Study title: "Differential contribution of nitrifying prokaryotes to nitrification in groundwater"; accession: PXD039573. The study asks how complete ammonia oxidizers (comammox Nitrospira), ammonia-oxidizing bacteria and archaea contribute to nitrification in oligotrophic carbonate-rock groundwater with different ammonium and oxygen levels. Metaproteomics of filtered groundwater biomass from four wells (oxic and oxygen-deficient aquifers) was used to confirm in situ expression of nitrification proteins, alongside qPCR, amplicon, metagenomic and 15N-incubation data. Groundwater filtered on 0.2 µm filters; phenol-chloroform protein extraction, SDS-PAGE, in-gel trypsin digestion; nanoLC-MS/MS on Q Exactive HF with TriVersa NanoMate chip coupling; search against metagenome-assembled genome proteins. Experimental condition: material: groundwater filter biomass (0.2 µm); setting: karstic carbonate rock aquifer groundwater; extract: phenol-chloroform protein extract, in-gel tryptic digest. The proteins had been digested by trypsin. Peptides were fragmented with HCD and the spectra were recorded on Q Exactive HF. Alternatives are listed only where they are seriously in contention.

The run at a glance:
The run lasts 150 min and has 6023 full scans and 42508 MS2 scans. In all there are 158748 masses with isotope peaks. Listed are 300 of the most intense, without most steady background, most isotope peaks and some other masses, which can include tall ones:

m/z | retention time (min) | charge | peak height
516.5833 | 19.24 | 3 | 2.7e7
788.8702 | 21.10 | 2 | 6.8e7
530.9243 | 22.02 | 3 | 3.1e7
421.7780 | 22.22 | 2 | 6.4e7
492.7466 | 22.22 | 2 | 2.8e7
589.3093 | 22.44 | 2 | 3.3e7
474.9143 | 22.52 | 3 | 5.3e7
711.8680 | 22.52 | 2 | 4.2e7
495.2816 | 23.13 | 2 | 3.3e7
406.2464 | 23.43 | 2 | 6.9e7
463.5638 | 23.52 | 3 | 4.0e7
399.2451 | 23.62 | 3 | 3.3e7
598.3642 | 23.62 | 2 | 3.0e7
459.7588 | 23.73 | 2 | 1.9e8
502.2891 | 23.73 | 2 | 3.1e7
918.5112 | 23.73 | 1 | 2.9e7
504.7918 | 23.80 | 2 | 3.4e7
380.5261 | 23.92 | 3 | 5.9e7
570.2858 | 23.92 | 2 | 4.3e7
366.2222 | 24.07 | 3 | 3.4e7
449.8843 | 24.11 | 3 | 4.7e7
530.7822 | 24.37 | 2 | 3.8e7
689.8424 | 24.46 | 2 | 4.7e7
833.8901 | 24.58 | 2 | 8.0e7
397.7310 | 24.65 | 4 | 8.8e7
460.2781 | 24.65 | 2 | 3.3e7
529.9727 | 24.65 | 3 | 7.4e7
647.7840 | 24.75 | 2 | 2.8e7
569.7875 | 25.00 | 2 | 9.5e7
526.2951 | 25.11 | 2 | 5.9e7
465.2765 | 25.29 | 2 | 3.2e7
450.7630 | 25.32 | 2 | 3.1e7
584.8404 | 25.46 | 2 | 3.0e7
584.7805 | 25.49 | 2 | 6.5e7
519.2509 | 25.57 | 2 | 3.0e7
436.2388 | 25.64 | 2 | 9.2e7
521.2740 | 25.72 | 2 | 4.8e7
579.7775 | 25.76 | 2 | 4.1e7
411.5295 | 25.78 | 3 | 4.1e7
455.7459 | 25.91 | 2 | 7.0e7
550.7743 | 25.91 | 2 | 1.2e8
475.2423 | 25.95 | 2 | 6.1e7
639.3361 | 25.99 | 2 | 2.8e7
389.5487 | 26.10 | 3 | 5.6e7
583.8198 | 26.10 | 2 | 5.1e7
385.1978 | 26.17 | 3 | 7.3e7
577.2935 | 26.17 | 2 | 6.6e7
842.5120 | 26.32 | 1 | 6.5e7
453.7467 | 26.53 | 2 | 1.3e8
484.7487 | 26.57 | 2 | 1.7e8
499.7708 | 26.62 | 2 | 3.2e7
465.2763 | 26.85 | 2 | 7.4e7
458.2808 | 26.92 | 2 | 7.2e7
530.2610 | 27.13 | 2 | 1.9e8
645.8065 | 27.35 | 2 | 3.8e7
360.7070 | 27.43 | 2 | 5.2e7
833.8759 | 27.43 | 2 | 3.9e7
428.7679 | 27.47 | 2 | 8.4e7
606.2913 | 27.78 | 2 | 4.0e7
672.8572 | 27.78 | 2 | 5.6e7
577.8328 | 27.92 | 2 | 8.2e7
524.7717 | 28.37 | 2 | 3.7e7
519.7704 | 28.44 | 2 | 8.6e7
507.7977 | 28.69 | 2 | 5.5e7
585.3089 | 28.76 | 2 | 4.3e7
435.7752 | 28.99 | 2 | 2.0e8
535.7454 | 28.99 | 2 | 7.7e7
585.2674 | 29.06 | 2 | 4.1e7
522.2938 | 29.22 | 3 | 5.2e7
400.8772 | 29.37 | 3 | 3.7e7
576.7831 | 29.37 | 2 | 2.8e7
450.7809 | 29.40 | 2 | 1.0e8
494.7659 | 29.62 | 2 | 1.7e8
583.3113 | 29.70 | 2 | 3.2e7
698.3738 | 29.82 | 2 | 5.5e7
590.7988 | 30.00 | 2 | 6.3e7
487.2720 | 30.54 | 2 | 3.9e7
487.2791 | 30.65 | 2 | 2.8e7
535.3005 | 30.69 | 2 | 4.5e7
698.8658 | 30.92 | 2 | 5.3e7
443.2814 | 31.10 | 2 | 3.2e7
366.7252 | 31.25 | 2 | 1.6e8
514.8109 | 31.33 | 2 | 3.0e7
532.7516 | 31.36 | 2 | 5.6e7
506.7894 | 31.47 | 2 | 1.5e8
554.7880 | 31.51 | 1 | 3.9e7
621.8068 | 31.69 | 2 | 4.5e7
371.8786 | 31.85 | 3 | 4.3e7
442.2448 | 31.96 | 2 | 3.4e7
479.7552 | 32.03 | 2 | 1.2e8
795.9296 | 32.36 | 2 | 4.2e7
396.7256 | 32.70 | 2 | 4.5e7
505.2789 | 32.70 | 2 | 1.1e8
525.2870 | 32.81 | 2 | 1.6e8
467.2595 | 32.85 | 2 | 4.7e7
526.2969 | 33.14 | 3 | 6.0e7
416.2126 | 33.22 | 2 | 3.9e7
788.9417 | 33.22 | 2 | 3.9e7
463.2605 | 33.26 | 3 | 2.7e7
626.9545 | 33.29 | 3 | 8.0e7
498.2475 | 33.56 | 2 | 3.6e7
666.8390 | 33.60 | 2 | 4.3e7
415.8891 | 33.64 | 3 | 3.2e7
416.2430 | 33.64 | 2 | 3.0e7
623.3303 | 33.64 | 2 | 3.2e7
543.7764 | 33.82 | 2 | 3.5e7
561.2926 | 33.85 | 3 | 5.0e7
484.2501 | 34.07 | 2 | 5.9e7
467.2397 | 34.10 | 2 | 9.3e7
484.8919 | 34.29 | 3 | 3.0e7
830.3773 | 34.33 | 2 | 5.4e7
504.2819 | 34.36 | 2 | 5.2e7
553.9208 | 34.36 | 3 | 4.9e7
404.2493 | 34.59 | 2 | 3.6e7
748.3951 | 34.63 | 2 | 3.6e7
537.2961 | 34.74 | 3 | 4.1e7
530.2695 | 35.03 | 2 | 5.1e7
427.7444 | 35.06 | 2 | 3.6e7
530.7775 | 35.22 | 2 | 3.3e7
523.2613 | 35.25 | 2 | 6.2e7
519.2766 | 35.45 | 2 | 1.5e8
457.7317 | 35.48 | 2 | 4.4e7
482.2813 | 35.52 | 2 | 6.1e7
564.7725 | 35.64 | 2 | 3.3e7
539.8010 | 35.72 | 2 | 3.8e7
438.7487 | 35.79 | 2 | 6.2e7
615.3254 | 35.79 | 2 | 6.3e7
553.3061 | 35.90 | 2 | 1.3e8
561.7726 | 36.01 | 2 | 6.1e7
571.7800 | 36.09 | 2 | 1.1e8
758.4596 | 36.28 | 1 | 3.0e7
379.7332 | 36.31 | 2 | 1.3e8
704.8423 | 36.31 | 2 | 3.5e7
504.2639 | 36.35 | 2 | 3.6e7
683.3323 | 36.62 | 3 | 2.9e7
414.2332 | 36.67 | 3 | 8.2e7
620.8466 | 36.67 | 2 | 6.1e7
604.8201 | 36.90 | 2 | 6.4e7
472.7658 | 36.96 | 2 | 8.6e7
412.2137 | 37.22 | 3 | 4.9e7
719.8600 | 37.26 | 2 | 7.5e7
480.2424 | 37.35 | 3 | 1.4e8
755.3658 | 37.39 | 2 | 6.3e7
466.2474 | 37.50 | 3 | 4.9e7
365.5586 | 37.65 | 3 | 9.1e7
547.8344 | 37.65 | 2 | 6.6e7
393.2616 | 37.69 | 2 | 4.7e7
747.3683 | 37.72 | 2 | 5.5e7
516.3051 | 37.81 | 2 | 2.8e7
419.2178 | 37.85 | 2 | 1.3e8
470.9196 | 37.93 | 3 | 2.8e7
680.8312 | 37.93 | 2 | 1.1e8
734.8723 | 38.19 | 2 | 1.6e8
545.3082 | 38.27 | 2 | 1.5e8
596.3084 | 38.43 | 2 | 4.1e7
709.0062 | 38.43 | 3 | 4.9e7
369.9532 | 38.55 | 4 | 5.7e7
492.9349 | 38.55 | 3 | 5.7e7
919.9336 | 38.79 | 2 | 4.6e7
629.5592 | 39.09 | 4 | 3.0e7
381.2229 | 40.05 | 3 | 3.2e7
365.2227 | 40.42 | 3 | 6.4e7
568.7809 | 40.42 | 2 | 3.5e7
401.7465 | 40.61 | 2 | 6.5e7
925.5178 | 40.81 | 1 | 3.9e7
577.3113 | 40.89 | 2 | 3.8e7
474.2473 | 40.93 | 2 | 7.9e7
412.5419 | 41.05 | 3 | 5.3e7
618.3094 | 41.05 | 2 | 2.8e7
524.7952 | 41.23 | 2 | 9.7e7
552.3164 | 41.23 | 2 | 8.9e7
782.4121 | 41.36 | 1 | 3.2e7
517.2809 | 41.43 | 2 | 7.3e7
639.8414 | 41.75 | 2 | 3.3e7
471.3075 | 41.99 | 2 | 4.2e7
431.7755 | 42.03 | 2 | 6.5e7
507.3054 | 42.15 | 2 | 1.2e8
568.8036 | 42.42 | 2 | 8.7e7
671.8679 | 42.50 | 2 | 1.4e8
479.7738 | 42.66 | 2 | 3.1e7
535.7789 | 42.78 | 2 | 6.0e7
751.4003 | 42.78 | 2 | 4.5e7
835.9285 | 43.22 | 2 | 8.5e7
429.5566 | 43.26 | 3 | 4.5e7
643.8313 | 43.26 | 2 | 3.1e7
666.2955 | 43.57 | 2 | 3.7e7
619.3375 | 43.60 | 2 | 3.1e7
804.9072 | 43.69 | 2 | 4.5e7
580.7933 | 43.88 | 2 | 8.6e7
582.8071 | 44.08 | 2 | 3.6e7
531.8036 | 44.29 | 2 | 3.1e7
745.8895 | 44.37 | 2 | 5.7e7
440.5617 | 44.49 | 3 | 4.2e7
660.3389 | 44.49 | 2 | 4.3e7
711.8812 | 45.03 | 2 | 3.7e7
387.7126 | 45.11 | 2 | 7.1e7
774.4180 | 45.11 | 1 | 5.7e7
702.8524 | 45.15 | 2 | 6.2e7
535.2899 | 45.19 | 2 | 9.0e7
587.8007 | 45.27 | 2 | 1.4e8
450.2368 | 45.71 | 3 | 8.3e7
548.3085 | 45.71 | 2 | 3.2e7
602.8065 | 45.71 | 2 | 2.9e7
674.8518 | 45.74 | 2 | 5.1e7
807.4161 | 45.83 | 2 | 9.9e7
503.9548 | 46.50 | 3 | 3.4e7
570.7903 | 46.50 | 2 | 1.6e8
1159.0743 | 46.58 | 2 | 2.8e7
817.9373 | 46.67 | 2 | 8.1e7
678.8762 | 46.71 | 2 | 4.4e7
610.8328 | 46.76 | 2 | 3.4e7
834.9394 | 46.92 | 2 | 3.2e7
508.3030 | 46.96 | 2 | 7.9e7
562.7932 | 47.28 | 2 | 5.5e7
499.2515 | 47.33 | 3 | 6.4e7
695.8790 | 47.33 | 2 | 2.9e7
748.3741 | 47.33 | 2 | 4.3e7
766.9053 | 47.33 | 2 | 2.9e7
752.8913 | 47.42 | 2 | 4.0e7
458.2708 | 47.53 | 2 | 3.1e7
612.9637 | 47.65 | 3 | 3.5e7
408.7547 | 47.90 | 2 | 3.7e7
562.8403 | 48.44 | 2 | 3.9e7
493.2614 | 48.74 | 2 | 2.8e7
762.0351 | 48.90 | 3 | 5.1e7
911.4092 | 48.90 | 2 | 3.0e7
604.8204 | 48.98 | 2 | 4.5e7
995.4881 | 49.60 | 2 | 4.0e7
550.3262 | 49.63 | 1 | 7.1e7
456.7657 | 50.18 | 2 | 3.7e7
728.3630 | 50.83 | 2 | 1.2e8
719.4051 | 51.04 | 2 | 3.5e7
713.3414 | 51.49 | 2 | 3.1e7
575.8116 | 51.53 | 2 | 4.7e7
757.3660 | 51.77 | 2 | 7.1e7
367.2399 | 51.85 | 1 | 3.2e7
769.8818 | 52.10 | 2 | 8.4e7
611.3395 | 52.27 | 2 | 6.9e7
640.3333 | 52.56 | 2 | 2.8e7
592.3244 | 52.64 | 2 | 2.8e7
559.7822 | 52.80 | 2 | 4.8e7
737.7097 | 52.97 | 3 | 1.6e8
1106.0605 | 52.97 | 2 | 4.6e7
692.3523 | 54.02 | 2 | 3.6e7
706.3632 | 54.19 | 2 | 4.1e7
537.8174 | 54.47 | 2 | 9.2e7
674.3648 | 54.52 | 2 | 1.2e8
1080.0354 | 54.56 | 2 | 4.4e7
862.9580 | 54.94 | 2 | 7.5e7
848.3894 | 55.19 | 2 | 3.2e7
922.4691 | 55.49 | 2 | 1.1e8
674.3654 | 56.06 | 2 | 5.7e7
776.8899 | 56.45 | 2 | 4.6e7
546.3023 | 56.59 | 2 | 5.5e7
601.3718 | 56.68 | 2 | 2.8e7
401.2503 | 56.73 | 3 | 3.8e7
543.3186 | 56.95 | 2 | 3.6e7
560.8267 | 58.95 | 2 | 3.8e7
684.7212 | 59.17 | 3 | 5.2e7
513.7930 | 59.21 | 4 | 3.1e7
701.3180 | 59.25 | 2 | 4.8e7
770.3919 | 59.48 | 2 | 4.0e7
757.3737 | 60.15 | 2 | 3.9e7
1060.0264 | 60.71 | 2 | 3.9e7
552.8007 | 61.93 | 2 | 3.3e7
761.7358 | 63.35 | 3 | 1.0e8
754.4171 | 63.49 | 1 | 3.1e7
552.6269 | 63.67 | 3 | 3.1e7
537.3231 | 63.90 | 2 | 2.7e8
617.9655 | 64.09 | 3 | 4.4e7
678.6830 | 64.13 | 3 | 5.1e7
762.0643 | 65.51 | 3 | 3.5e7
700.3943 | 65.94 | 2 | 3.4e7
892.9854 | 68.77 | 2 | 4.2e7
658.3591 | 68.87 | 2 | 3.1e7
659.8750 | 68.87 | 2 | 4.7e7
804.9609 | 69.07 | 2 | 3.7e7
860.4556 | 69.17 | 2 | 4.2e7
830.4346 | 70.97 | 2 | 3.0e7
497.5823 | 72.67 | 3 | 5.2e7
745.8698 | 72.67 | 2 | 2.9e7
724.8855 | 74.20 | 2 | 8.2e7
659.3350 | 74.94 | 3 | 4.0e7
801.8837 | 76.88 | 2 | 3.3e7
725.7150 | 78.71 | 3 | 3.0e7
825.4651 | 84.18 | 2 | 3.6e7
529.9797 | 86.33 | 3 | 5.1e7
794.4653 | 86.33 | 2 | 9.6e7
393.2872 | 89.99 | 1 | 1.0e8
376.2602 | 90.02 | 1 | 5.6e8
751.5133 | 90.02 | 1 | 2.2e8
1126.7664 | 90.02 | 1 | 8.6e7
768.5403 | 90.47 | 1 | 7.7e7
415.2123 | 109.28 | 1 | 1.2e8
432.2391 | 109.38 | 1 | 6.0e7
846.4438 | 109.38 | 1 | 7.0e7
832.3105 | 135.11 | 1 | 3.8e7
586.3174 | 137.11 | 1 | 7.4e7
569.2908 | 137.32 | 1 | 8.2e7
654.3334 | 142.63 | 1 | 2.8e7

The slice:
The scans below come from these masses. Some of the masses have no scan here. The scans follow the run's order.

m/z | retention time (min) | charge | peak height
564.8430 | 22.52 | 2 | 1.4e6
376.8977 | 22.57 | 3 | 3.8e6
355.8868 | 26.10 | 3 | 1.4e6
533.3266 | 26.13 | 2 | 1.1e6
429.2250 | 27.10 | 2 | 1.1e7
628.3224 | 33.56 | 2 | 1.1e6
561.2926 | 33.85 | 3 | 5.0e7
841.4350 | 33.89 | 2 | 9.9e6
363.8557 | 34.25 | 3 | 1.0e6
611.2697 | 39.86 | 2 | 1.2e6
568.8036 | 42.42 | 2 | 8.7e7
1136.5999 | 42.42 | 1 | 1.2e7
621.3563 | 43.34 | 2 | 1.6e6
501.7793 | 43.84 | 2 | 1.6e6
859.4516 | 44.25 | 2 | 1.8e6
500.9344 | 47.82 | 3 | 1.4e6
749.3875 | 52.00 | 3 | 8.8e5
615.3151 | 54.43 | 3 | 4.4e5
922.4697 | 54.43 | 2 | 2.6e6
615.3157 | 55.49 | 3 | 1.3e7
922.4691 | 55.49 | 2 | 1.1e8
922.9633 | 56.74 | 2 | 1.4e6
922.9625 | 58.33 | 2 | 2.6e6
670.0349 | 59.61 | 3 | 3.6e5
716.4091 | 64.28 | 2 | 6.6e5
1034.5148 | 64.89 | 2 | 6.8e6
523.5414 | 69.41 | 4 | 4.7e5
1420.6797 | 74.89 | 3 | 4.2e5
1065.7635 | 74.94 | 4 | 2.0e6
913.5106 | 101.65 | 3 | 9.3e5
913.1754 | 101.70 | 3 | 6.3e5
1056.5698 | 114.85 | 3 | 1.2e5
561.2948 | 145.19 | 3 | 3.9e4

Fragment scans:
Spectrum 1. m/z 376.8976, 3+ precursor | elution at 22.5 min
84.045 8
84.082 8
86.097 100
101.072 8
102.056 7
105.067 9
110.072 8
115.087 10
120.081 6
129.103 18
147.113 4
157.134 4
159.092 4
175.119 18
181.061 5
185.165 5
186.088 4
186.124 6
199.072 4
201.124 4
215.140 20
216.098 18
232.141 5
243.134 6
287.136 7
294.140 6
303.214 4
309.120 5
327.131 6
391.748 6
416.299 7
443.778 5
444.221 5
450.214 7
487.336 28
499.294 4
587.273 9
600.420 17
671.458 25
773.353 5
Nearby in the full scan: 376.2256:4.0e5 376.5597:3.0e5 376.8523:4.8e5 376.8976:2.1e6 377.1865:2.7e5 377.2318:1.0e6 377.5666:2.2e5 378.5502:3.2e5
Fragment assignments: 84.05 = immonium E-18 | 84.08 = immonium K-17 | 86.10 = immonium L/I | 101.07 = immonium Q | 102.06 = immonium E | 175.12 = y1 | 215.14 = a2 | 216.10 = SQ internal | 243.13 = b2 | 287.14 = SQA internal | 303.21 = y2 | 391.75 = y7-17^2 | 416.30 = y3 | 443.78 = y8^2 | 487.34 = y4 | 499.29 = y9-18^2 | 600.42 = y5 | 671.46 = y6
Hits:
- LESQAIALKR: 0.99

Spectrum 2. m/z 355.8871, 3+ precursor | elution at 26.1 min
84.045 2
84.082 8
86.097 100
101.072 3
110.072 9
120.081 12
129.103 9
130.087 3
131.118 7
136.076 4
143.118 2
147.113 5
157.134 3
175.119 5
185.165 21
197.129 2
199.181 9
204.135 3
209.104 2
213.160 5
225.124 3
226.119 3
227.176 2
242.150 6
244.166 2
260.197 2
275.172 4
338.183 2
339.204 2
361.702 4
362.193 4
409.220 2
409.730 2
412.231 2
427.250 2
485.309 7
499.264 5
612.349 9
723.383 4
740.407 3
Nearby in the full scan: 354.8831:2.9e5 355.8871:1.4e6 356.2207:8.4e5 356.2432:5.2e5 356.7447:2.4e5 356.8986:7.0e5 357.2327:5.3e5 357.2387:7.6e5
Fragment assignments: 84.05 = immonium Q-17 | 84.08 = immonium K-17 | 86.10 = immonium L/I | 101.07 = immonium Q | 110.07 = immonium H | 129.10 = y1-18 | 130.09 = y1-17 | 147.11 = y1 | 185.17 = a2 | 204.14 = y2 | 209.10 = HA internal | 213.16 = b2 | 242.15 = IQ internal | 275.17 = y3 | 338.18 = LSH internal | 361.70 = y7-18^2 | 362.19 = y7-17^2 | 409.22 = LSHA internal | 412.23 = y4 | 427.25 = y8^2 | 499.26 = y5 | 612.35 = y6 | 723.38 = y7-17 | 740.41 = y7
Hits:
- IVIQLSHAGK: 0.99

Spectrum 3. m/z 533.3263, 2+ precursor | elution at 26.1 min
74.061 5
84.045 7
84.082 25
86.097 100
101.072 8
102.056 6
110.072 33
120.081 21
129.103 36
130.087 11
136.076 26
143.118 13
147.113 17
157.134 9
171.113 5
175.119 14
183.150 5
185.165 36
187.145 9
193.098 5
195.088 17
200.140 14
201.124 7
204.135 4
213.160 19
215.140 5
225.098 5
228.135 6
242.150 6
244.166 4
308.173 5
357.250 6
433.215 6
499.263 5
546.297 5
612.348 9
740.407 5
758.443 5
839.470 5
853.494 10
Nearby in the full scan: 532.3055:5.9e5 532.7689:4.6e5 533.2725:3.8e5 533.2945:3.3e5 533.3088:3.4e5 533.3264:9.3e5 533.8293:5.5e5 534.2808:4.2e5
Same neutral mass as scan 2, at another charge and at about the same time. Shared peaks include that scan's b2, y1, y2, y5, y6 and y7.
Fragment assignments: 84.05 = immonium Q-17 | 84.08 = immonium K-17 | 86.10 = immonium L/I | 101.07 = immonium Q | 110.07 = immonium H | 129.10 = y1-18 | 130.09 = y1-17 | 147.11 = y1 | 185.17 = a2 | 201.12 = LS internal | 204.14 = y2 | 213.16 = b2 | 225.10 = SH internal | 242.15 = IQ internal | 499.26 = y5 | 612.35 = y6 | 740.41 = y7 | 853.49 = y8
Hits:
- IVIQLSHAGK: 0.99

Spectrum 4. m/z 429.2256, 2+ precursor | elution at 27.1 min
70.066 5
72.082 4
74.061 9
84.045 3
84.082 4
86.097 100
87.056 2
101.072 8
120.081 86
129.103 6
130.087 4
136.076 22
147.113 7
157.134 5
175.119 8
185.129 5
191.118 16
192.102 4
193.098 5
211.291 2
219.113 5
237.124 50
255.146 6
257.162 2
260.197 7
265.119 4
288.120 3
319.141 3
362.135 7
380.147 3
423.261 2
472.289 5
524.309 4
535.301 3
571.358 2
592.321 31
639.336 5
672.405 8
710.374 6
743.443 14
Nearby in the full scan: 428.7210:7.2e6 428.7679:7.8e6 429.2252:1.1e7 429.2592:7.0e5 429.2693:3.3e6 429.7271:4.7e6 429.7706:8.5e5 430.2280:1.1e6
Fragment assignments: 74.06 = immonium T | 84.08 = immonium K-17 | 86.10 = immonium L/I | 120.08 = immonium F | 129.10 = y1-18 | 130.09 = y1-17 | 136.08 = immonium Y | 147.11 = y1 | 191.12 = a2 | 219.11 = b2 | 237.12 = TY-28 internal | 260.20 = y2 | 265.12 = TY internal | 288.12 = ADT internal | 362.14 = DTY-18 internal | 380.15 = DTY internal | 423.26 = y3 | 524.31 = y4 | 639.34 = y5 | 710.37 = y6
Hits:
- FADTYLK: 0.99

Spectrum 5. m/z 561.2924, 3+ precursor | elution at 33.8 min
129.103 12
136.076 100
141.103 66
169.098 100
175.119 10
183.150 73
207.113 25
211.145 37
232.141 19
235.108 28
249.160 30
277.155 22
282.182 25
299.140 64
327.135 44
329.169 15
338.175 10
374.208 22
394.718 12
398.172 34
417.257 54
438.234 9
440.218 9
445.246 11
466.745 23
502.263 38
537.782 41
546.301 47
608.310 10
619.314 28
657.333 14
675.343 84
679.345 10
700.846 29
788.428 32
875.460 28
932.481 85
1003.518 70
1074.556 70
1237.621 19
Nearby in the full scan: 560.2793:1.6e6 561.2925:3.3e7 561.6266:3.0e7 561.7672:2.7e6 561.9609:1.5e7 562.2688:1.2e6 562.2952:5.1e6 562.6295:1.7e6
Fragment assignments: 136.08 = immonium Y | 141.10 = a2 | 169.10 = b2 | 175.12 = y1 | 183.15 = PI-28 internal | 207.11 = YA-28 internal | 211.15 = PI internal | 232.14 = y2 | 235.11 = YA internal | 249.16 = IY-28 internal | 277.16 = IY internal | 282.18 = b3 | 299.14 = YY-28 internal | 327.14 = YY internal | 329.17 = y6-18^2 | 338.18 = y6^2 | 374.21 = PIY internal | 394.72 = y7^2 | 398.17 = YYA internal | 417.26 = y4 | 438.23 = y8^2 | 440.22 = IYY internal | 445.25 = b4 | 466.75 = y9^2 | 502.26 = y10^2 | 537.78 = y11^2 | 546.30 = y5 | 608.31 = b5 | 619.31 = y12^2 | 657.33 = y6-18 | 675.34 = y6 | 679.35 = b6 | 700.85 = y13^2 | 788.43 = y7 | 875.46 = y8 | 932.48 = y9 | 1003.52 = y10 | 1074.56 = y11 | 1237.62 = y12
Hits:
- APIYYAAGSIEEGKGR: 0.99

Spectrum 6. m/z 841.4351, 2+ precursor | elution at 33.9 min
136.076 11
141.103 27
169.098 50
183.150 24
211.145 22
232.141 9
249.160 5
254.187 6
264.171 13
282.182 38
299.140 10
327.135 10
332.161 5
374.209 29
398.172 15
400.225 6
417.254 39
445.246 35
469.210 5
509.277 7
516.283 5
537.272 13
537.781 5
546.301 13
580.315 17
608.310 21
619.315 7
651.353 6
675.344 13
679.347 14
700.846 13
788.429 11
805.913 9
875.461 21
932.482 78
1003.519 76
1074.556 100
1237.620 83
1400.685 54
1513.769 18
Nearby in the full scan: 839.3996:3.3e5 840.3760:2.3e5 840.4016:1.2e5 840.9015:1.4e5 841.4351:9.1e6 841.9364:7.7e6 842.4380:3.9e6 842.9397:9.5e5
The same neutral mass as scan 5, at another charge and at about the same time. Recurring here: scan 5's y8, y9, y10, y11, y11^2, y12, y12^2 and y13^2.
Fragment assignments: 136.08 = immonium Y | 141.10 = a2 | 169.10 = b2 | 183.15 = PI-28 internal | 211.15 = PI internal | 232.14 = y2 | 254.19 = a3 | 264.17 = b3-18 | 282.18 = b3 | 299.14 = YY-28 internal | 327.14 = YY internal | 374.21 = PIY internal | 398.17 = YYA internal | 417.25 = y4 | 445.25 = b4 | 469.21 = YYAA internal | 537.27 = PIYY internal | 537.78 = y11^2 | 546.30 = y5 | 580.32 = a5 | 608.31 = b5 | 619.32 = y12^2 | 651.35 = a6 | 675.34 = y6 | 679.35 = b6 | 700.85 = y13^2 | 788.43 = y7 | 805.91 = y15^2 | 875.46 = y8 | 932.48 = y9 | 1003.52 = y10 | 1074.56 = y11 | 1237.62 = y12 | 1400.69 = y13 | 1513.77 = y14
Hits:
- APIYYAAGSIEEGKGR: 0.99

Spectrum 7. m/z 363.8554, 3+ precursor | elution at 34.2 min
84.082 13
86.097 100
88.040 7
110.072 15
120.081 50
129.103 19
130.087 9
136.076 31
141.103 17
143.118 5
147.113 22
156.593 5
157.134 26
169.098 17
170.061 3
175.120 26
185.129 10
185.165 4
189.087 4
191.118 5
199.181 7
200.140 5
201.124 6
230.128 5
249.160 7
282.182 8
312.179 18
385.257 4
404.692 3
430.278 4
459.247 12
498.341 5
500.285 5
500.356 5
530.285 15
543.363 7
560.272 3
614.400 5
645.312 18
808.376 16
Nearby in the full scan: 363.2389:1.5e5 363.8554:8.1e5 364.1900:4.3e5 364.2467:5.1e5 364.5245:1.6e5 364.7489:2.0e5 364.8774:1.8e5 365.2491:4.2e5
Fragment assignments: 86.10 = immonium L/I | 88.04 = immonium D | 110.07 = immonium H | 120.08 = immonium F | 136.08 = immonium Y | 141.10 = a2 | 156.59 = y2^2 | 157.13 = AL-28 internal | 169.10 = b2 | 175.12 = y1 | 185.13 = AL internal | 230.13 = y3^2 | 282.18 = b3 | 312.18 = y2 | 404.69 = y6^2 | 459.25 = y3 | 530.29 = y4 | 560.27 = b5 | 645.31 = y5 | 808.38 = y6
Hits:
- PALYDAFHR: 0.99

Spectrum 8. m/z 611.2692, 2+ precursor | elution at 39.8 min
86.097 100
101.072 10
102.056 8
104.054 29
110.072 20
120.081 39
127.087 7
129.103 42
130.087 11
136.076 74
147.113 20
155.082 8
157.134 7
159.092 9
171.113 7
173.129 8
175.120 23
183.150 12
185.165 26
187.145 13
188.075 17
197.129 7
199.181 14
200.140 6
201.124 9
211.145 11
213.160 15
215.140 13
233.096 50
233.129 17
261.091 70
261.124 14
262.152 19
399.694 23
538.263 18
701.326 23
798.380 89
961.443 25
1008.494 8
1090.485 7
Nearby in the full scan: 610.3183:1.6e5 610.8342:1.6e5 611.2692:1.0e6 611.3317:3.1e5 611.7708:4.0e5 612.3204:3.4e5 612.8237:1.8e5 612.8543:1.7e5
Fragment assignments: 102.06 = immonium E | 104.05 = immonium M | 120.08 = immonium F | 136.08 = immonium Y | 175.12 = y1 | 233.10 = a2 | 261.09 = b2 | 261.12 = y4-17^2 | 262.15 = y2 | 399.69 = y6^2 | 538.26 = y4 | 701.33 = y5 | 798.38 = y6 | 961.44 = y7 | 1090.49 = y8
Hits:
- MEYPYFESR: 0.99

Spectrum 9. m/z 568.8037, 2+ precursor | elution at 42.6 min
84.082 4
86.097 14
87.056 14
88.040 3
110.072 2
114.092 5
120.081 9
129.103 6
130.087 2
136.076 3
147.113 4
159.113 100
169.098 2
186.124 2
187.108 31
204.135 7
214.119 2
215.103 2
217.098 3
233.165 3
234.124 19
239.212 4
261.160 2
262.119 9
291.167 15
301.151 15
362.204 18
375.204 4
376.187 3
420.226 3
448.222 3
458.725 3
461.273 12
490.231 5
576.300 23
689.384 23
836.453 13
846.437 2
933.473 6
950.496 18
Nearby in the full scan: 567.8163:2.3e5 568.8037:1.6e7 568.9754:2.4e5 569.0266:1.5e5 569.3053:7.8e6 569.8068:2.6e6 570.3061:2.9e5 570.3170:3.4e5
Fragment assignments: 84.08 = immonium K-17 | 86.10 = immonium L/I | 87.06 = immonium N | 88.04 = immonium D | 120.08 = immonium F | 129.10 = y1-18 | 130.09 = y1-17 | 147.11 = y1 | 159.11 = a2 | 169.10 = b2-18 | 186.12 = y2-18 | 187.11 = b2 | 204.14 = y2 | 214.12 = VN internal | 215.10 = DV internal | 233.17 = FI-28 internal | 234.12 = NF-28 internal | 261.16 = FI internal | 262.12 = NF internal | 291.17 = y3 | 301.15 = b3 | 362.20 = y4 | 375.20 = NFI internal | 376.19 = FID internal | 420.23 = a4 | 448.22 = b4 | 461.27 = y5 | 490.23 = NFID internal | 576.30 = y6 | 689.38 = y7 | 836.45 = y8 | 846.44 = b8 | 933.47 = b9 | 950.50 = y9
Hits:
- SVNFIDVASGK: 0.99

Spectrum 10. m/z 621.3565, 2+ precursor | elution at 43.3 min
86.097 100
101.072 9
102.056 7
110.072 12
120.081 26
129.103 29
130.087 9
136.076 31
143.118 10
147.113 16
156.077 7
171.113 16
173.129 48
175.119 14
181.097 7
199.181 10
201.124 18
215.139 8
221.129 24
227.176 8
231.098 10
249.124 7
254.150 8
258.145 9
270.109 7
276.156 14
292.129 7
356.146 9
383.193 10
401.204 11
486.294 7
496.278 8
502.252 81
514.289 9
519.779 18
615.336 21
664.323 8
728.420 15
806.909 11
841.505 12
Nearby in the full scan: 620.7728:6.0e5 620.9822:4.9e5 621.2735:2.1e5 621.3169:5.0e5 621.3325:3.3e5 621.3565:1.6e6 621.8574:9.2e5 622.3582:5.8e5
Fragment assignments: 86.10 = immonium L/I | 102.06 = immonium E | 129.10 = y1-18 | 130.09 = y1-17 | 143.12 = a2 | 147.11 = y1 | 171.11 = b2 | 199.18 = LI-28 internal | 227.18 = LI internal | 231.10 = TE internal | 254.15 = b3-18 | 258.15 = y2-18 | 276.16 = y2 | 356.15 = PEE internal | 383.19 = b4-18 | 401.20 = b4 | 486.29 = a5 | 496.28 = b5-18 | 502.25 = y4 | 514.29 = b5 | 615.34 = y5 | 728.42 = y6 | 841.51 = y7
Hits:
- IGTELIIPEEK: 0.99

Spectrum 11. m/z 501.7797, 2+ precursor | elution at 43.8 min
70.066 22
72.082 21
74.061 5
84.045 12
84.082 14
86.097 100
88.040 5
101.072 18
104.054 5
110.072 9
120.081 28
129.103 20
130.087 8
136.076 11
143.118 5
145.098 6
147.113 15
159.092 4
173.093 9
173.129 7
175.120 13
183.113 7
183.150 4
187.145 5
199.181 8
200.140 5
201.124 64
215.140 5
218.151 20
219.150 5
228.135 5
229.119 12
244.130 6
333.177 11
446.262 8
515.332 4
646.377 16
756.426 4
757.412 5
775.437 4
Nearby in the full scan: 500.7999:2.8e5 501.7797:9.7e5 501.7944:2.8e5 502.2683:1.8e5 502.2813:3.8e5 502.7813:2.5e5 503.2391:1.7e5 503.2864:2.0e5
Fragment assignments: 84.05 = immonium Q-17 | 84.08 = immonium K-17 | 86.10 = immonium L/I | 88.04 = a1 | 101.07 = immonium Q | 129.10 = y1-18 | 130.09 = y1-17 | 147.11 = y1 | 200.14 = y2-18 | 201.12 = a2 | 218.15 = y2 | 229.12 = b2 | 333.18 = y3 | 446.26 = y4 | 646.38 = y6 | 756.43 = y7-18 | 757.41 = y7-17
Hits:
- DIQSILDAK: 0.75

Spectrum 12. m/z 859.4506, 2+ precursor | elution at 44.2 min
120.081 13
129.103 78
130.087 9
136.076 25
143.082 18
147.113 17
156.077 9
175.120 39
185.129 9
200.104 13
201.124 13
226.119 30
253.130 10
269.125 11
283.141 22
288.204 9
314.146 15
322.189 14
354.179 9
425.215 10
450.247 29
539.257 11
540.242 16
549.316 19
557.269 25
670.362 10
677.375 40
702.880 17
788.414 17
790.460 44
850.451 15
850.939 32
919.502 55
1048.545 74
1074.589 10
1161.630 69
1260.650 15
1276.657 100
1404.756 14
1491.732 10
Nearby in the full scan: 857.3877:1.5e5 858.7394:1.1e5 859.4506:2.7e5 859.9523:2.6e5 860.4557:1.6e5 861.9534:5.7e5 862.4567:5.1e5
Fragment assignments: 120.08 = immonium F | 143.08 = b2 | 175.12 = y1 | 200.10 = b3 | 314.15 = b4 | 322.19 = y2 | 425.22 = b5-17 | 450.25 = y3 | 539.26 = b6-18 | 540.24 = b6-17 | 549.32 = y4 | 557.27 = b6 | 677.38 = y5 | 702.88 = y11^2 | 788.41 = y13^2 | 790.46 = y6 | 850.45 = parent-18^2 | 850.94 = parent-17^2 | 919.50 = y7 | 1048.55 = y8 | 1161.63 = y9 | 1276.66 = y10 | 1404.76 = y11
Hits:
- AAGNKDLEEIQVQFR: 0.75

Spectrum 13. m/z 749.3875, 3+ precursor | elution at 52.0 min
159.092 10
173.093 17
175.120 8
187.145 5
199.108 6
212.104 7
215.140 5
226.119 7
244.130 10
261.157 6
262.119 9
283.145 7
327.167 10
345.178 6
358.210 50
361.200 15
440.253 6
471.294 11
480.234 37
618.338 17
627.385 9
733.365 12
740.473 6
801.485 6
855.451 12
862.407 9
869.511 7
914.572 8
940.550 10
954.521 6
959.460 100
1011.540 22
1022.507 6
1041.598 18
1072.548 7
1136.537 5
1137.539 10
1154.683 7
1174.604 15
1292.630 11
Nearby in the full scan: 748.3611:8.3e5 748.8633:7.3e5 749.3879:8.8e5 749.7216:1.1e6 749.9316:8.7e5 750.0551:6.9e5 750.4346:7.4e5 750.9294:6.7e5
Fragment assignments: 159.09 = immonium W | 175.12 = y1 | 226.12 = b2-17 | 244.13 = DK internal | 361.20 = y2 | 480.23 = y7^2 | 618.34 = y4 | 733.37 = y5 | 855.45 = b7 | 862.41 = y6 | 954.52 = b8 | 959.46 = y7 | 1011.54 = b9 | 1072.55 = y8 | 1174.60 = b10 | 1292.63 = y10
Hits:
- KNLNQWAVGYIPEDKEWR: 0.99

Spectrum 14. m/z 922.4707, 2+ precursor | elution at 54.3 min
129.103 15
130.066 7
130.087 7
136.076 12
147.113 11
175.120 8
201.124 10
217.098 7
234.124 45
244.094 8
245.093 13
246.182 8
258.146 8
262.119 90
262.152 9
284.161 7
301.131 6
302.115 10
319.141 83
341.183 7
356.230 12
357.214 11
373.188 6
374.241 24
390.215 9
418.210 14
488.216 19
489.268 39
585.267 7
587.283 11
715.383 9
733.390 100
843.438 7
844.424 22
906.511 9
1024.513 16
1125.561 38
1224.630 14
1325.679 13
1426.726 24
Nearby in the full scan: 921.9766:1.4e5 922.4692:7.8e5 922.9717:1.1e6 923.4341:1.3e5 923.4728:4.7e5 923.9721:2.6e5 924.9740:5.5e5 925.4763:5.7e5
Fragment assignments: 129.10 = y1-18 | 130.09 = y1-17 | 136.08 = immonium Y | 147.11 = y1 | 201.12 = VT internal | 234.12 = a2 | 244.09 = DQ internal | 245.09 = b2-17 | 246.18 = y2 | 258.15 = GVT internal | 262.12 = b2 | 301.13 = b3-18 | 302.12 = b3-17 | 319.14 = b3 | 356.23 = y3-18 | 357.21 = y3-17 | 373.19 = QPF internal | 374.24 = y3 | 390.22 = a4 | 418.21 = b4 | 488.22 = QPFD internal | 489.27 = y4 | 587.28 = PFDQV internal | 715.38 = y6-18 | 733.39 = y6 | 843.44 = y7-18 | 844.42 = y7-17 | 1024.51 = y8 | 1125.56 = y9 | 1224.63 = y10 | 1325.68 = y11 | 1426.73 = y12
Hits:
- NFGVTTVTYQPFDQVK: 0.99

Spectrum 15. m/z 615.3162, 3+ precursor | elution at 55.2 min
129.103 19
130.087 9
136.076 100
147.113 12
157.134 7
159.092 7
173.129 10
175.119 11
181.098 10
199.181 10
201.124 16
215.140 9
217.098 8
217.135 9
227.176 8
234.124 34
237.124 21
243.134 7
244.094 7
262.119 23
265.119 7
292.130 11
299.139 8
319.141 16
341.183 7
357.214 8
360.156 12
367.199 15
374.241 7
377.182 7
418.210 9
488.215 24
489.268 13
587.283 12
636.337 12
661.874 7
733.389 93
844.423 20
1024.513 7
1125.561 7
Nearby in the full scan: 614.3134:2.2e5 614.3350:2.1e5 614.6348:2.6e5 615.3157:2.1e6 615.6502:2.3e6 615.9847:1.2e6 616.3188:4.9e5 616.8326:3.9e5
The same neutral mass as scan 14, at another charge. Shared peaks include that scan's b3, b4, y1, y3, y4, y6, y8 and y9.
Fragment assignments: 129.10 = y1-18 | 130.09 = y1-17 | 136.08 = immonium Y | 147.11 = y1 | 173.13 = VT-28 internal | 201.12 = VT internal | 234.12 = a2 | 237.12 = TY-28 internal | 244.09 = DQ internal | 262.12 = b2 | 265.12 = TY internal | 292.13 = YQ internal | 319.14 = b3 | 357.21 = y3-17 | 360.16 = PFD internal | 367.20 = y6^2 | 374.24 = y3 | 418.21 = b4 | 488.22 = QPFD internal | 489.27 = y4 | 587.28 = PFDQV internal | 636.34 = y5 | 733.39 = y6 | 844.42 = y7-17 | 1024.51 = y8 | 1125.56 = y9
Hits:
- NFGVTTVTYQPFDQVK: 0.99

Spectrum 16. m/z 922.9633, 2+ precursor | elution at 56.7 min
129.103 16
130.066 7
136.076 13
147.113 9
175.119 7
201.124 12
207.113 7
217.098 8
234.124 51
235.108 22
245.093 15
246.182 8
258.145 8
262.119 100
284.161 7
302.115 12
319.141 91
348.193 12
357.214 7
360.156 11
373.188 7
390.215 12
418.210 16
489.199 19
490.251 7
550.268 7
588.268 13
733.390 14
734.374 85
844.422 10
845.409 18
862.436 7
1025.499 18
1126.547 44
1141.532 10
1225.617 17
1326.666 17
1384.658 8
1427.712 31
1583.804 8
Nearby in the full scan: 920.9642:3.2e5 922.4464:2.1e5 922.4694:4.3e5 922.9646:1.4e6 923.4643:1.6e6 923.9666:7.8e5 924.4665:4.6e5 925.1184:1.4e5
Relative to scan 14, the neutral mass is about 0.99 Da heavier. Recurring here: scan 14's b2, b3, b4, y1 and y2. Shifted by that mass: scan 14's y4 to 490.25, y6 to 734.37, y8 to 1025.50, y9 to 1126.55, y10 to 1225.62.
Fragment assignments: 129.10 = y1-18 | 136.08 = immonium Y | 147.11 = y1 | 201.12 = VT internal | 234.12 = a2 | 245.09 = b2-17 | 246.18 = y2 | 258.15 = GVT internal | 262.12 = b2 | 302.12 = b3-17 | 319.14 = b3 | 357.21 = y3-18 | 360.16 = PFD internal | 373.19 = QPF internal | 390.22 = a4 | 418.21 = b4 | 489.20 = PFDQ(deam) internal | 490.25 = y4 | 588.27 = PFDQ(deam)V internal | 734.37 = y6 | 844.42 = y7-18 | 845.41 = y7-17 | 862.44 = y7 | 1025.50 = y8 | 1126.55 = y9 | 1225.62 = y10 | 1326.67 = y11 | 1427.71 = y12 | 1583.80 = y14
Hits:
- NFGVTTVTYQPFDQ(deam)VK: 0.95

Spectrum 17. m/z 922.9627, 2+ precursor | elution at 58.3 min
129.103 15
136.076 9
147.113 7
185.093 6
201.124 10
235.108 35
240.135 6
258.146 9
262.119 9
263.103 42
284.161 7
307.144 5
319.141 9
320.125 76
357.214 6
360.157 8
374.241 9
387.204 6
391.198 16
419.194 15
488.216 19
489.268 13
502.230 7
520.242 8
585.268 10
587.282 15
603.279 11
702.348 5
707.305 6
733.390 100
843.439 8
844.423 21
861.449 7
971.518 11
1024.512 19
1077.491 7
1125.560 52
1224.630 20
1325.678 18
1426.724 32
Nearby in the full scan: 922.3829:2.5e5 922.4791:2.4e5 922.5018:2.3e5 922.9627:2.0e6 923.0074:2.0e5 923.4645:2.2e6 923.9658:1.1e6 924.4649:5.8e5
Relative to scan 14, the neutral mass is about 0.98 Da heavier. Recurring here: scan 14's y3, y4, y6, y8, y9, y10, y11 and y12. Moved by the same mass: scan 14's b2 to 263.10, b3 to 320.13, b4 to 419.19.
Fragment assignments: 129.10 = y1-18 | 136.08 = immonium Y | 147.11 = y1 | 201.12 = VT internal | 235.11 = a2 | 240.14 = GVT-18 internal | 258.15 = GVT internal | 263.10 = b2 | 320.13 = b3 | 357.21 = y3-17 | 360.16 = PFD internal | 374.24 = y3 | 391.20 = a4 | 419.19 = b4 | 488.22 = QPFD internal | 489.27 = y4 | 502.23 = b5-18 | 520.24 = b5 | 587.28 = PFDQV internal | 603.28 = b6-18 | 702.35 = b7-18 | 733.39 = y6 | 843.44 = y7-18 | 844.42 = y7-17 | 861.45 = y7 | 1024.51 = y8 | 1125.56 = y9 | 1224.63 = y10 | 1325.68 = y11 | 1426.72 = y12
Hits:
- N(deam)FGVTTVTYQPFDQVK: 0.98

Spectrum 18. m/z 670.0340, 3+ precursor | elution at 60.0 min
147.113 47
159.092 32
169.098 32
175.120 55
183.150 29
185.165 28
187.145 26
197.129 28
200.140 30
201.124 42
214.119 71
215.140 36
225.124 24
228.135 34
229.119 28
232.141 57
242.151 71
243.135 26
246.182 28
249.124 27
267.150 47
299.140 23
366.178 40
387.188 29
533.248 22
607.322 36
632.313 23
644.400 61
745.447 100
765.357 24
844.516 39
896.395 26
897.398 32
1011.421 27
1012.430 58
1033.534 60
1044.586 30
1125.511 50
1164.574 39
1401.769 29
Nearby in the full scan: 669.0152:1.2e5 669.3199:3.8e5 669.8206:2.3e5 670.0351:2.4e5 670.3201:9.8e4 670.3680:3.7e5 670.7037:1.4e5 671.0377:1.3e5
Fragment assignments: 147.11 = y1 | 225.12 = b2-17 | 242.15 = b2 | 246.18 = y2 | 366.18 = VEH internal | 387.19 = TGID internal | 607.32 = b5 | 644.40 = y6 | 745.45 = y7 | 844.52 = y8 | 1033.53 = b9 | 1164.57 = b10 | 1401.77 = y13
Hits:
- LQVEHPVTEMVTGIDLVK: 0.90

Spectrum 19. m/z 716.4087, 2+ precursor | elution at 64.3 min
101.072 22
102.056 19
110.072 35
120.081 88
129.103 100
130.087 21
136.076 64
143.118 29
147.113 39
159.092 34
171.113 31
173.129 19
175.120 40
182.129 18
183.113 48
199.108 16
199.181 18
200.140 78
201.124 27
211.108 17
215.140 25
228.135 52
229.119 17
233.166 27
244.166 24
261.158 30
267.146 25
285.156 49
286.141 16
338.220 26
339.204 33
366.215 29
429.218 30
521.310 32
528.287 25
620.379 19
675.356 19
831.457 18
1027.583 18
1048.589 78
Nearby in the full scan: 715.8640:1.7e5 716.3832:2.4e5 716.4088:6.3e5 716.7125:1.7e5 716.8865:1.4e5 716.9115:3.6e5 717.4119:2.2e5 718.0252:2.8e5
Fragment assignments: 101.07 = a1 | 120.08 = immonium F | 129.10 = y1-18 | 130.09 = y1-17 | 147.11 = y1 | 171.11 = PT-28 internal | 199.11 = PT internal | 200.14 = a2 | 211.11 = b2-17 | 228.14 = b2 | 261.16 = y2 | 267.15 = b3-18 | 285.16 = b3 | 366.22 = b4-18 | 429.22 = VPTM internal | 521.31 = y4 | 528.29 = PTMVV internal | 620.38 = y5 | 675.36 = PTMVVF internal | 1048.59 = y9
Hits:
- QVGVPTMVVFLNK: 0.75

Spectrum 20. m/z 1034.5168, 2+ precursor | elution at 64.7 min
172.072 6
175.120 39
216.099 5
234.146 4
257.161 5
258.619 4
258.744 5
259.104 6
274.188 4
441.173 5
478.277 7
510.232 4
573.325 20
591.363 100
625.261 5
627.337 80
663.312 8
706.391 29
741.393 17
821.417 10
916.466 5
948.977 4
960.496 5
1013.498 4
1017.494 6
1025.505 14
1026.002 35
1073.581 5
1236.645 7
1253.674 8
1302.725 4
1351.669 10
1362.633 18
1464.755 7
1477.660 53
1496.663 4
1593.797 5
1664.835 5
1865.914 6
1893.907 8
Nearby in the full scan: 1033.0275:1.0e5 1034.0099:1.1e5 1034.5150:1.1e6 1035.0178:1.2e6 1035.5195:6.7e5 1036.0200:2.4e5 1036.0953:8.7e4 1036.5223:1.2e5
Fragment assignments: 172.07 = b2 | 175.12 = y1 | 216.10 = SQ internal | 257.16 = y2-17 | 259.10 = b3 | 274.19 = y2 | 441.17 = b5-17 | 478.28 = y4 | 591.36 = y5 | 627.34 = y10^2 | 706.39 = y6 | 741.39 = y12^2 | 821.42 = y7 | 948.98 = y16^2 | 960.50 = y8-17 | 1025.51 = parent-18^2 | 1026.00 = parent-17^2 | 1073.58 = y9-17 | 1236.65 = y10-17 | 1253.67 = y10 | 1351.67 = y11-17 | 1362.63 = b12 | 1464.76 = y12-17 | 1477.66 = b13 | 1593.80 = y13-17 | 1664.84 = y14-17 | 1865.91 = a17 | 1893.91 = b17
Hits:
- GNSQAELDYLRDDLGFVR: 0.75

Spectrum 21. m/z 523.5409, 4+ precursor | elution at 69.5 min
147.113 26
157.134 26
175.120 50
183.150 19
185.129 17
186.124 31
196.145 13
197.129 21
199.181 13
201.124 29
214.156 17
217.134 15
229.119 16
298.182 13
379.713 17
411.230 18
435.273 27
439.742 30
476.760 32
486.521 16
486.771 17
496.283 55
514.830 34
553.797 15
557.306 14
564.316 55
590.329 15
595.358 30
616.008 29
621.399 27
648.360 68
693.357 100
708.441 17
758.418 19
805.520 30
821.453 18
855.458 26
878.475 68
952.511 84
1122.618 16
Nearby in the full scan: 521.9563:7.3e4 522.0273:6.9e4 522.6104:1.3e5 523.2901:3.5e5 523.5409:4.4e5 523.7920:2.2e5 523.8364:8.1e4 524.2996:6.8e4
Fragment assignments: 175.12 = y1 | 186.12 = GK internal | 201.12 = VE-28 internal | 217.13 = a2 | 229.12 = VE internal | 411.23 = y6^2 | 435.27 = y3 | 439.74 = y7^2 | 486.52 = y16^4 | 486.77 = y16^4 M+1 | 496.28 = y8^2 | 553.80 = y9^2 | 564.32 = y4 | 595.36 = PIRVE internal | 616.01 = y15^3 | 648.36 = y16^3 | 693.36 = y5 | 708.44 = PIRVEL internal | 821.45 = y6 | 878.48 = y7
Hits:
- FPIRVELEDLGKEEFLR isolated at M+1: 0.99

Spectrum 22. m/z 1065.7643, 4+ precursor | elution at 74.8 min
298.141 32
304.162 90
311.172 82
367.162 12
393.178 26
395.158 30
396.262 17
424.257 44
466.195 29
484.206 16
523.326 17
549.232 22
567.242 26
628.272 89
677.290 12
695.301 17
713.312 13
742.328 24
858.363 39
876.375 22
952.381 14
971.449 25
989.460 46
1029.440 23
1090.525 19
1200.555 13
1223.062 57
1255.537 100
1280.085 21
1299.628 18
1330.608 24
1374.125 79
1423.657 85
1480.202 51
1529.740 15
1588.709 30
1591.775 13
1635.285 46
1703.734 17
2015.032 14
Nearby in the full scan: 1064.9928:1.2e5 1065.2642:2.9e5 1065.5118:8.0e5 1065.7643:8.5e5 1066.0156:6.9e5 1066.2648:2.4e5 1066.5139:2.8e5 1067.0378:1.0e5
Fragment assignments: 298.14 = PEA internal | 304.16 = y2 | 311.17 = PNV internal | 393.18 = TQY internal | 395.16 = b4-18 | 424.26 = LPNV internal | 466.20 = b5-18 | 484.21 = b5 | 523.33 = PNVIV internal | 567.24 = b6-18 | 628.27 = y10^2 | 695.30 = b7-18 | 713.31 = b7 | 742.33 = y5 | 858.36 = b8-18 | 876.38 = b8 | 971.45 = b9-18 | 989.46 = b9 | 1029.44 = y8 | 1090.53 = y28^3 | 1200.56 = b11 | 1223.06 = y20^2 | 1255.54 = y10 | 1280.09 = y21^2 | 1299.63 = b12 | 1330.61 = y22^2 | 1374.13 = y23^2 | 1423.66 = y24^2 | 1480.20 = y25^2 | 1529.74 = y26^2 | 1588.71 = y13 | 1635.29 = y28^2 | 1703.73 = y14
Hits:
- EGPEATQYLPNVIVSTNPYIRPDDYGIPESAEHWDER isolated at M+2: 0.90

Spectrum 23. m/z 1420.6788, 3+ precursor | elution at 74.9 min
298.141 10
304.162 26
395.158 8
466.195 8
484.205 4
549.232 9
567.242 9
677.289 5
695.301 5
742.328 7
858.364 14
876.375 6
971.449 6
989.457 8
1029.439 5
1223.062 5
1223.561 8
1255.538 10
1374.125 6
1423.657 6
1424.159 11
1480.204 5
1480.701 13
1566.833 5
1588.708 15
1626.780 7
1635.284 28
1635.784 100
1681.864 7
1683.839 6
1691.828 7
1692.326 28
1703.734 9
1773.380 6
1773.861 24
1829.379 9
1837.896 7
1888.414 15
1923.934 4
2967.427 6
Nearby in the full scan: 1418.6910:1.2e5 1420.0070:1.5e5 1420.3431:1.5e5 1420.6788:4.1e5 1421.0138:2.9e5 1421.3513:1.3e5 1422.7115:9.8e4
Fragment assignments: 298.14 = PEA internal | 304.16 = y2 | 395.16 = b4-18 | 466.20 = b5-18 | 484.21 = b5 | 567.24 = b6-18 | 695.30 = b7-18 | 742.33 = y5 | 858.36 = b8-18 | 876.38 = b8 | 971.45 = b9-18 | 989.46 = b9 | 1029.44 = y8 | 1223.06 = y20^2 | 1223.56 = y20^2 M+1 | 1255.54 = y10 | 1374.13 = y23^2 | 1423.66 = y24^2 | 1424.16 = y24^2 M+1 | 1480.20 = y25^2 | 1480.70 = y25^2 M+1 | 1588.71 = y13 | 1626.78 = y28-18^2 | 1635.78 = y28^2 | 1692.33 = y29^2 | 1703.73 = y14 | 1773.86 = y30^2 | 1829.38 = y31-17^2 | 1888.41 = y32^2 | 1923.93 = y33^2
Hits:
- EGPEATQYLPN(deam)VIVSTNPYIRPDDYGIPESAEHWDER isolated at M+1: 0.85

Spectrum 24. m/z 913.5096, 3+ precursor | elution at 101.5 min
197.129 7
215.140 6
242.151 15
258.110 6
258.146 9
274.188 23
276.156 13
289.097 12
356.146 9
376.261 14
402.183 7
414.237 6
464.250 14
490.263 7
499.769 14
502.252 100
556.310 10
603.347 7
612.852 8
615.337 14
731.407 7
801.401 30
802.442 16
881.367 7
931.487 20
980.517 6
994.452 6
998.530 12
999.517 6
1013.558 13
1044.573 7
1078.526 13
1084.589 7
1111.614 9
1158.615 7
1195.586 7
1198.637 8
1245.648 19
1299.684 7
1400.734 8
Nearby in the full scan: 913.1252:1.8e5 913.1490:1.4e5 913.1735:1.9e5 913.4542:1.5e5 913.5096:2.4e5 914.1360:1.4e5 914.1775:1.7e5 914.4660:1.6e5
Fragment assignments: 197.13 = LT-18 internal | 215.14 = LT internal | 242.15 = LQ internal | 258.15 = y2-18 | 276.16 = y2 | 356.15 = PEE internal | 502.25 = y4 | 615.34 = y5 | 801.40 = y7 | 1013.56 = y9 | 1084.59 = y10 | 1198.64 = y11 | 1299.68 = y12 | 1400.73 = y13
Hits:
- VALQN(deam)GASIAALLLTTNAVIGEIPEEK isolated at M+2: 0.85

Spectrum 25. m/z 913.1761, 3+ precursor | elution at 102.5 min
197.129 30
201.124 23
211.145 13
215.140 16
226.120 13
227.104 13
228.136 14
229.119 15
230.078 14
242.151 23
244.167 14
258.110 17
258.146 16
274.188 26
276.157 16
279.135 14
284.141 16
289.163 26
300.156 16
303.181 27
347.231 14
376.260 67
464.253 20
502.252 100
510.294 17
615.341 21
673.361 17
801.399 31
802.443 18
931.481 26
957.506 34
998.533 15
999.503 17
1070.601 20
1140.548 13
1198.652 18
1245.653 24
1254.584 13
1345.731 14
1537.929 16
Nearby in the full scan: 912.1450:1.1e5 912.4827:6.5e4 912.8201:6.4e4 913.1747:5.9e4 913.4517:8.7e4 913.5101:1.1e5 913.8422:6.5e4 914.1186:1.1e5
Fragment assignments: 258.15 = y2-18 | 276.16 = y2 | 300.16 = IGE internal | 502.25 = y4 | 615.34 = y5 | 801.40 = y7 | 1198.65 = y11
Hits:
- VALQN(deam)GASIAALLLTTNAVIGEIPEEK isolated at M+1: 0.55

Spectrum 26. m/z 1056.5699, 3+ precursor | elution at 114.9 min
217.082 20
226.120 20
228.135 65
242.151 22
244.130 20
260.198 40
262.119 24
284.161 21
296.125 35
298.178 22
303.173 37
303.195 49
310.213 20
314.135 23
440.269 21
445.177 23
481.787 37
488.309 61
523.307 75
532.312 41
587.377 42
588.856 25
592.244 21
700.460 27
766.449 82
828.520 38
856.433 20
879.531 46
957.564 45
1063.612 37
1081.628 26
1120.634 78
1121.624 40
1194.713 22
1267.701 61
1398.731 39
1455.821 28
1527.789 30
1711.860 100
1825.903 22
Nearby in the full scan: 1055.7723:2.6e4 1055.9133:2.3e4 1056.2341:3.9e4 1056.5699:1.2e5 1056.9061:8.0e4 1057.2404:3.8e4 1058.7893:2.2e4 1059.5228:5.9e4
Fragment assignments: 228.14 = b2 | 260.20 = y2 | 488.31 = y4 | 587.38 = y5 | 700.46 = y6 | 828.52 = y7 | 957.56 = y8 | 1120.63 = y9 | 1267.70 = y10 | 1398.73 = y11 | 1527.79 = y12
Hits:
- NLDKPIIITTLFN(deam)PGEMFYEQIVDILK isolated at M+2: 0.80
- N(deam)LDKPIIITTLFNPGEMFYEQIVDILK isolated at M+2: 0.05
- NLDKPIIITTLFNPGEMFYEQIVDILK isolated at M+3: 0.05
Deamidation and a 13C precursor both add about 1 Da.

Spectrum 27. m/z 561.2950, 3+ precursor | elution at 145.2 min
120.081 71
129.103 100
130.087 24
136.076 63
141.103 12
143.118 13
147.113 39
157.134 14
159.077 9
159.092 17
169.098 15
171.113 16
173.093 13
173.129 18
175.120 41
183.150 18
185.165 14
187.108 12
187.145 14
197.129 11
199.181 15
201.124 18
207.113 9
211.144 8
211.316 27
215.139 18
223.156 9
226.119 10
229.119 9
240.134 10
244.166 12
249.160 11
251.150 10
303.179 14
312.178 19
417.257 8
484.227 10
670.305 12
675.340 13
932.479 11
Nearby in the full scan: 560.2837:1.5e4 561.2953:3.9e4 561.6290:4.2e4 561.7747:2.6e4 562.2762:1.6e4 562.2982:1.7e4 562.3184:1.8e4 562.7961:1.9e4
Same neutral mass as scan 6, at another charge, but 111 min later. Shared peaks include scan 6's b2, y4, y6 and y9.
Fragment assignments: 136.08 = immonium Y | 141.10 = a2 | 169.10 = b2 | 175.12 = y1 | 417.26 = y4 | 675.34 = y6 | 932.48 = y9
Hits:
- APIYYAAGSIEEGKGR: 0.90

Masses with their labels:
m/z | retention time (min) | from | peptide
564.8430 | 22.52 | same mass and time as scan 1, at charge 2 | LESQAIALKR
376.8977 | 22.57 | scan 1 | LESQAIALKR
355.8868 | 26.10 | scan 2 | IVIQLSHAGK
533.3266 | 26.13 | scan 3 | IVIQLSHAGK
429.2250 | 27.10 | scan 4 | FADTYLK
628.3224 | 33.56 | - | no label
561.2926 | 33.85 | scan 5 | APIYYAAGSIEEGKGR
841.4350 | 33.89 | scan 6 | APIYYAAGSIEEGKGR
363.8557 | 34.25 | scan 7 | PALYDAFHR
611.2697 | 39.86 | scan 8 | MEYPYFESR
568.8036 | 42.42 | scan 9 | SVNFIDVASGK
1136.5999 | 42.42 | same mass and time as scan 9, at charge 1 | SVNFIDVASGK
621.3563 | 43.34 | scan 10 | IGTELIIPEEK
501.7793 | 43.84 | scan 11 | DIQSILDAK (uncertain)
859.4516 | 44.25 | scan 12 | AAGNKDLEEIQVQFR (uncertain)
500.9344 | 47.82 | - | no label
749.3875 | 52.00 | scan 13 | KNLNQWAVGYIPEDKEWR
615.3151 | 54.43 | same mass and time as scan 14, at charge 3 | NFGVTTVTYQPFDQVK
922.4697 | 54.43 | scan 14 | NFGVTTVTYQPFDQVK
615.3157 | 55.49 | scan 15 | NFGVTTVTYQPFDQVK
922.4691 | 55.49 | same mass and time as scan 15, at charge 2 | NFGVTTVTYQPFDQVK
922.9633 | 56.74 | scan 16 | NFGVTTVTYQPFDQ(deam)VK
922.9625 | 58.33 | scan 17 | N(deam)FGVTTVTYQPFDQVK
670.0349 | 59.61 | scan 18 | LQVEHPVTEMVTGIDLVK
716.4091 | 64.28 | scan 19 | QVGVPTMVVFLNK (uncertain)
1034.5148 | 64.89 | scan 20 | GNSQAELDYLRDDLGFVR (uncertain)
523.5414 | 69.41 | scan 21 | FPIRVELEDLGKEEFLR isolated at M+1
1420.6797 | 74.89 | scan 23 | EGPEATQYLPN(deam)VIVSTNPYIRPDDYGIPESAEHWDER isolated at M+1
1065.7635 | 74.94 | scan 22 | EGPEATQYLPNVIVSTNPYIRPDDYGIPESAEHWDER isolated at M+2
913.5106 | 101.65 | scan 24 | VALQN(deam)GASIAALLLTTNAVIGEIPEEK isolated at M+2
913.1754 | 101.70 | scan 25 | VALQN(deam)GASIAALLLTTNAVIGEIPEEK isolated at M+1 (uncertain)
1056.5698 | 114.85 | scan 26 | NLDKPIIITTLFN(deam)PGEMFYEQIVDILK isolated at M+2 (uncertain)
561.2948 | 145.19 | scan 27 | APIYYAAGSIEEGKGR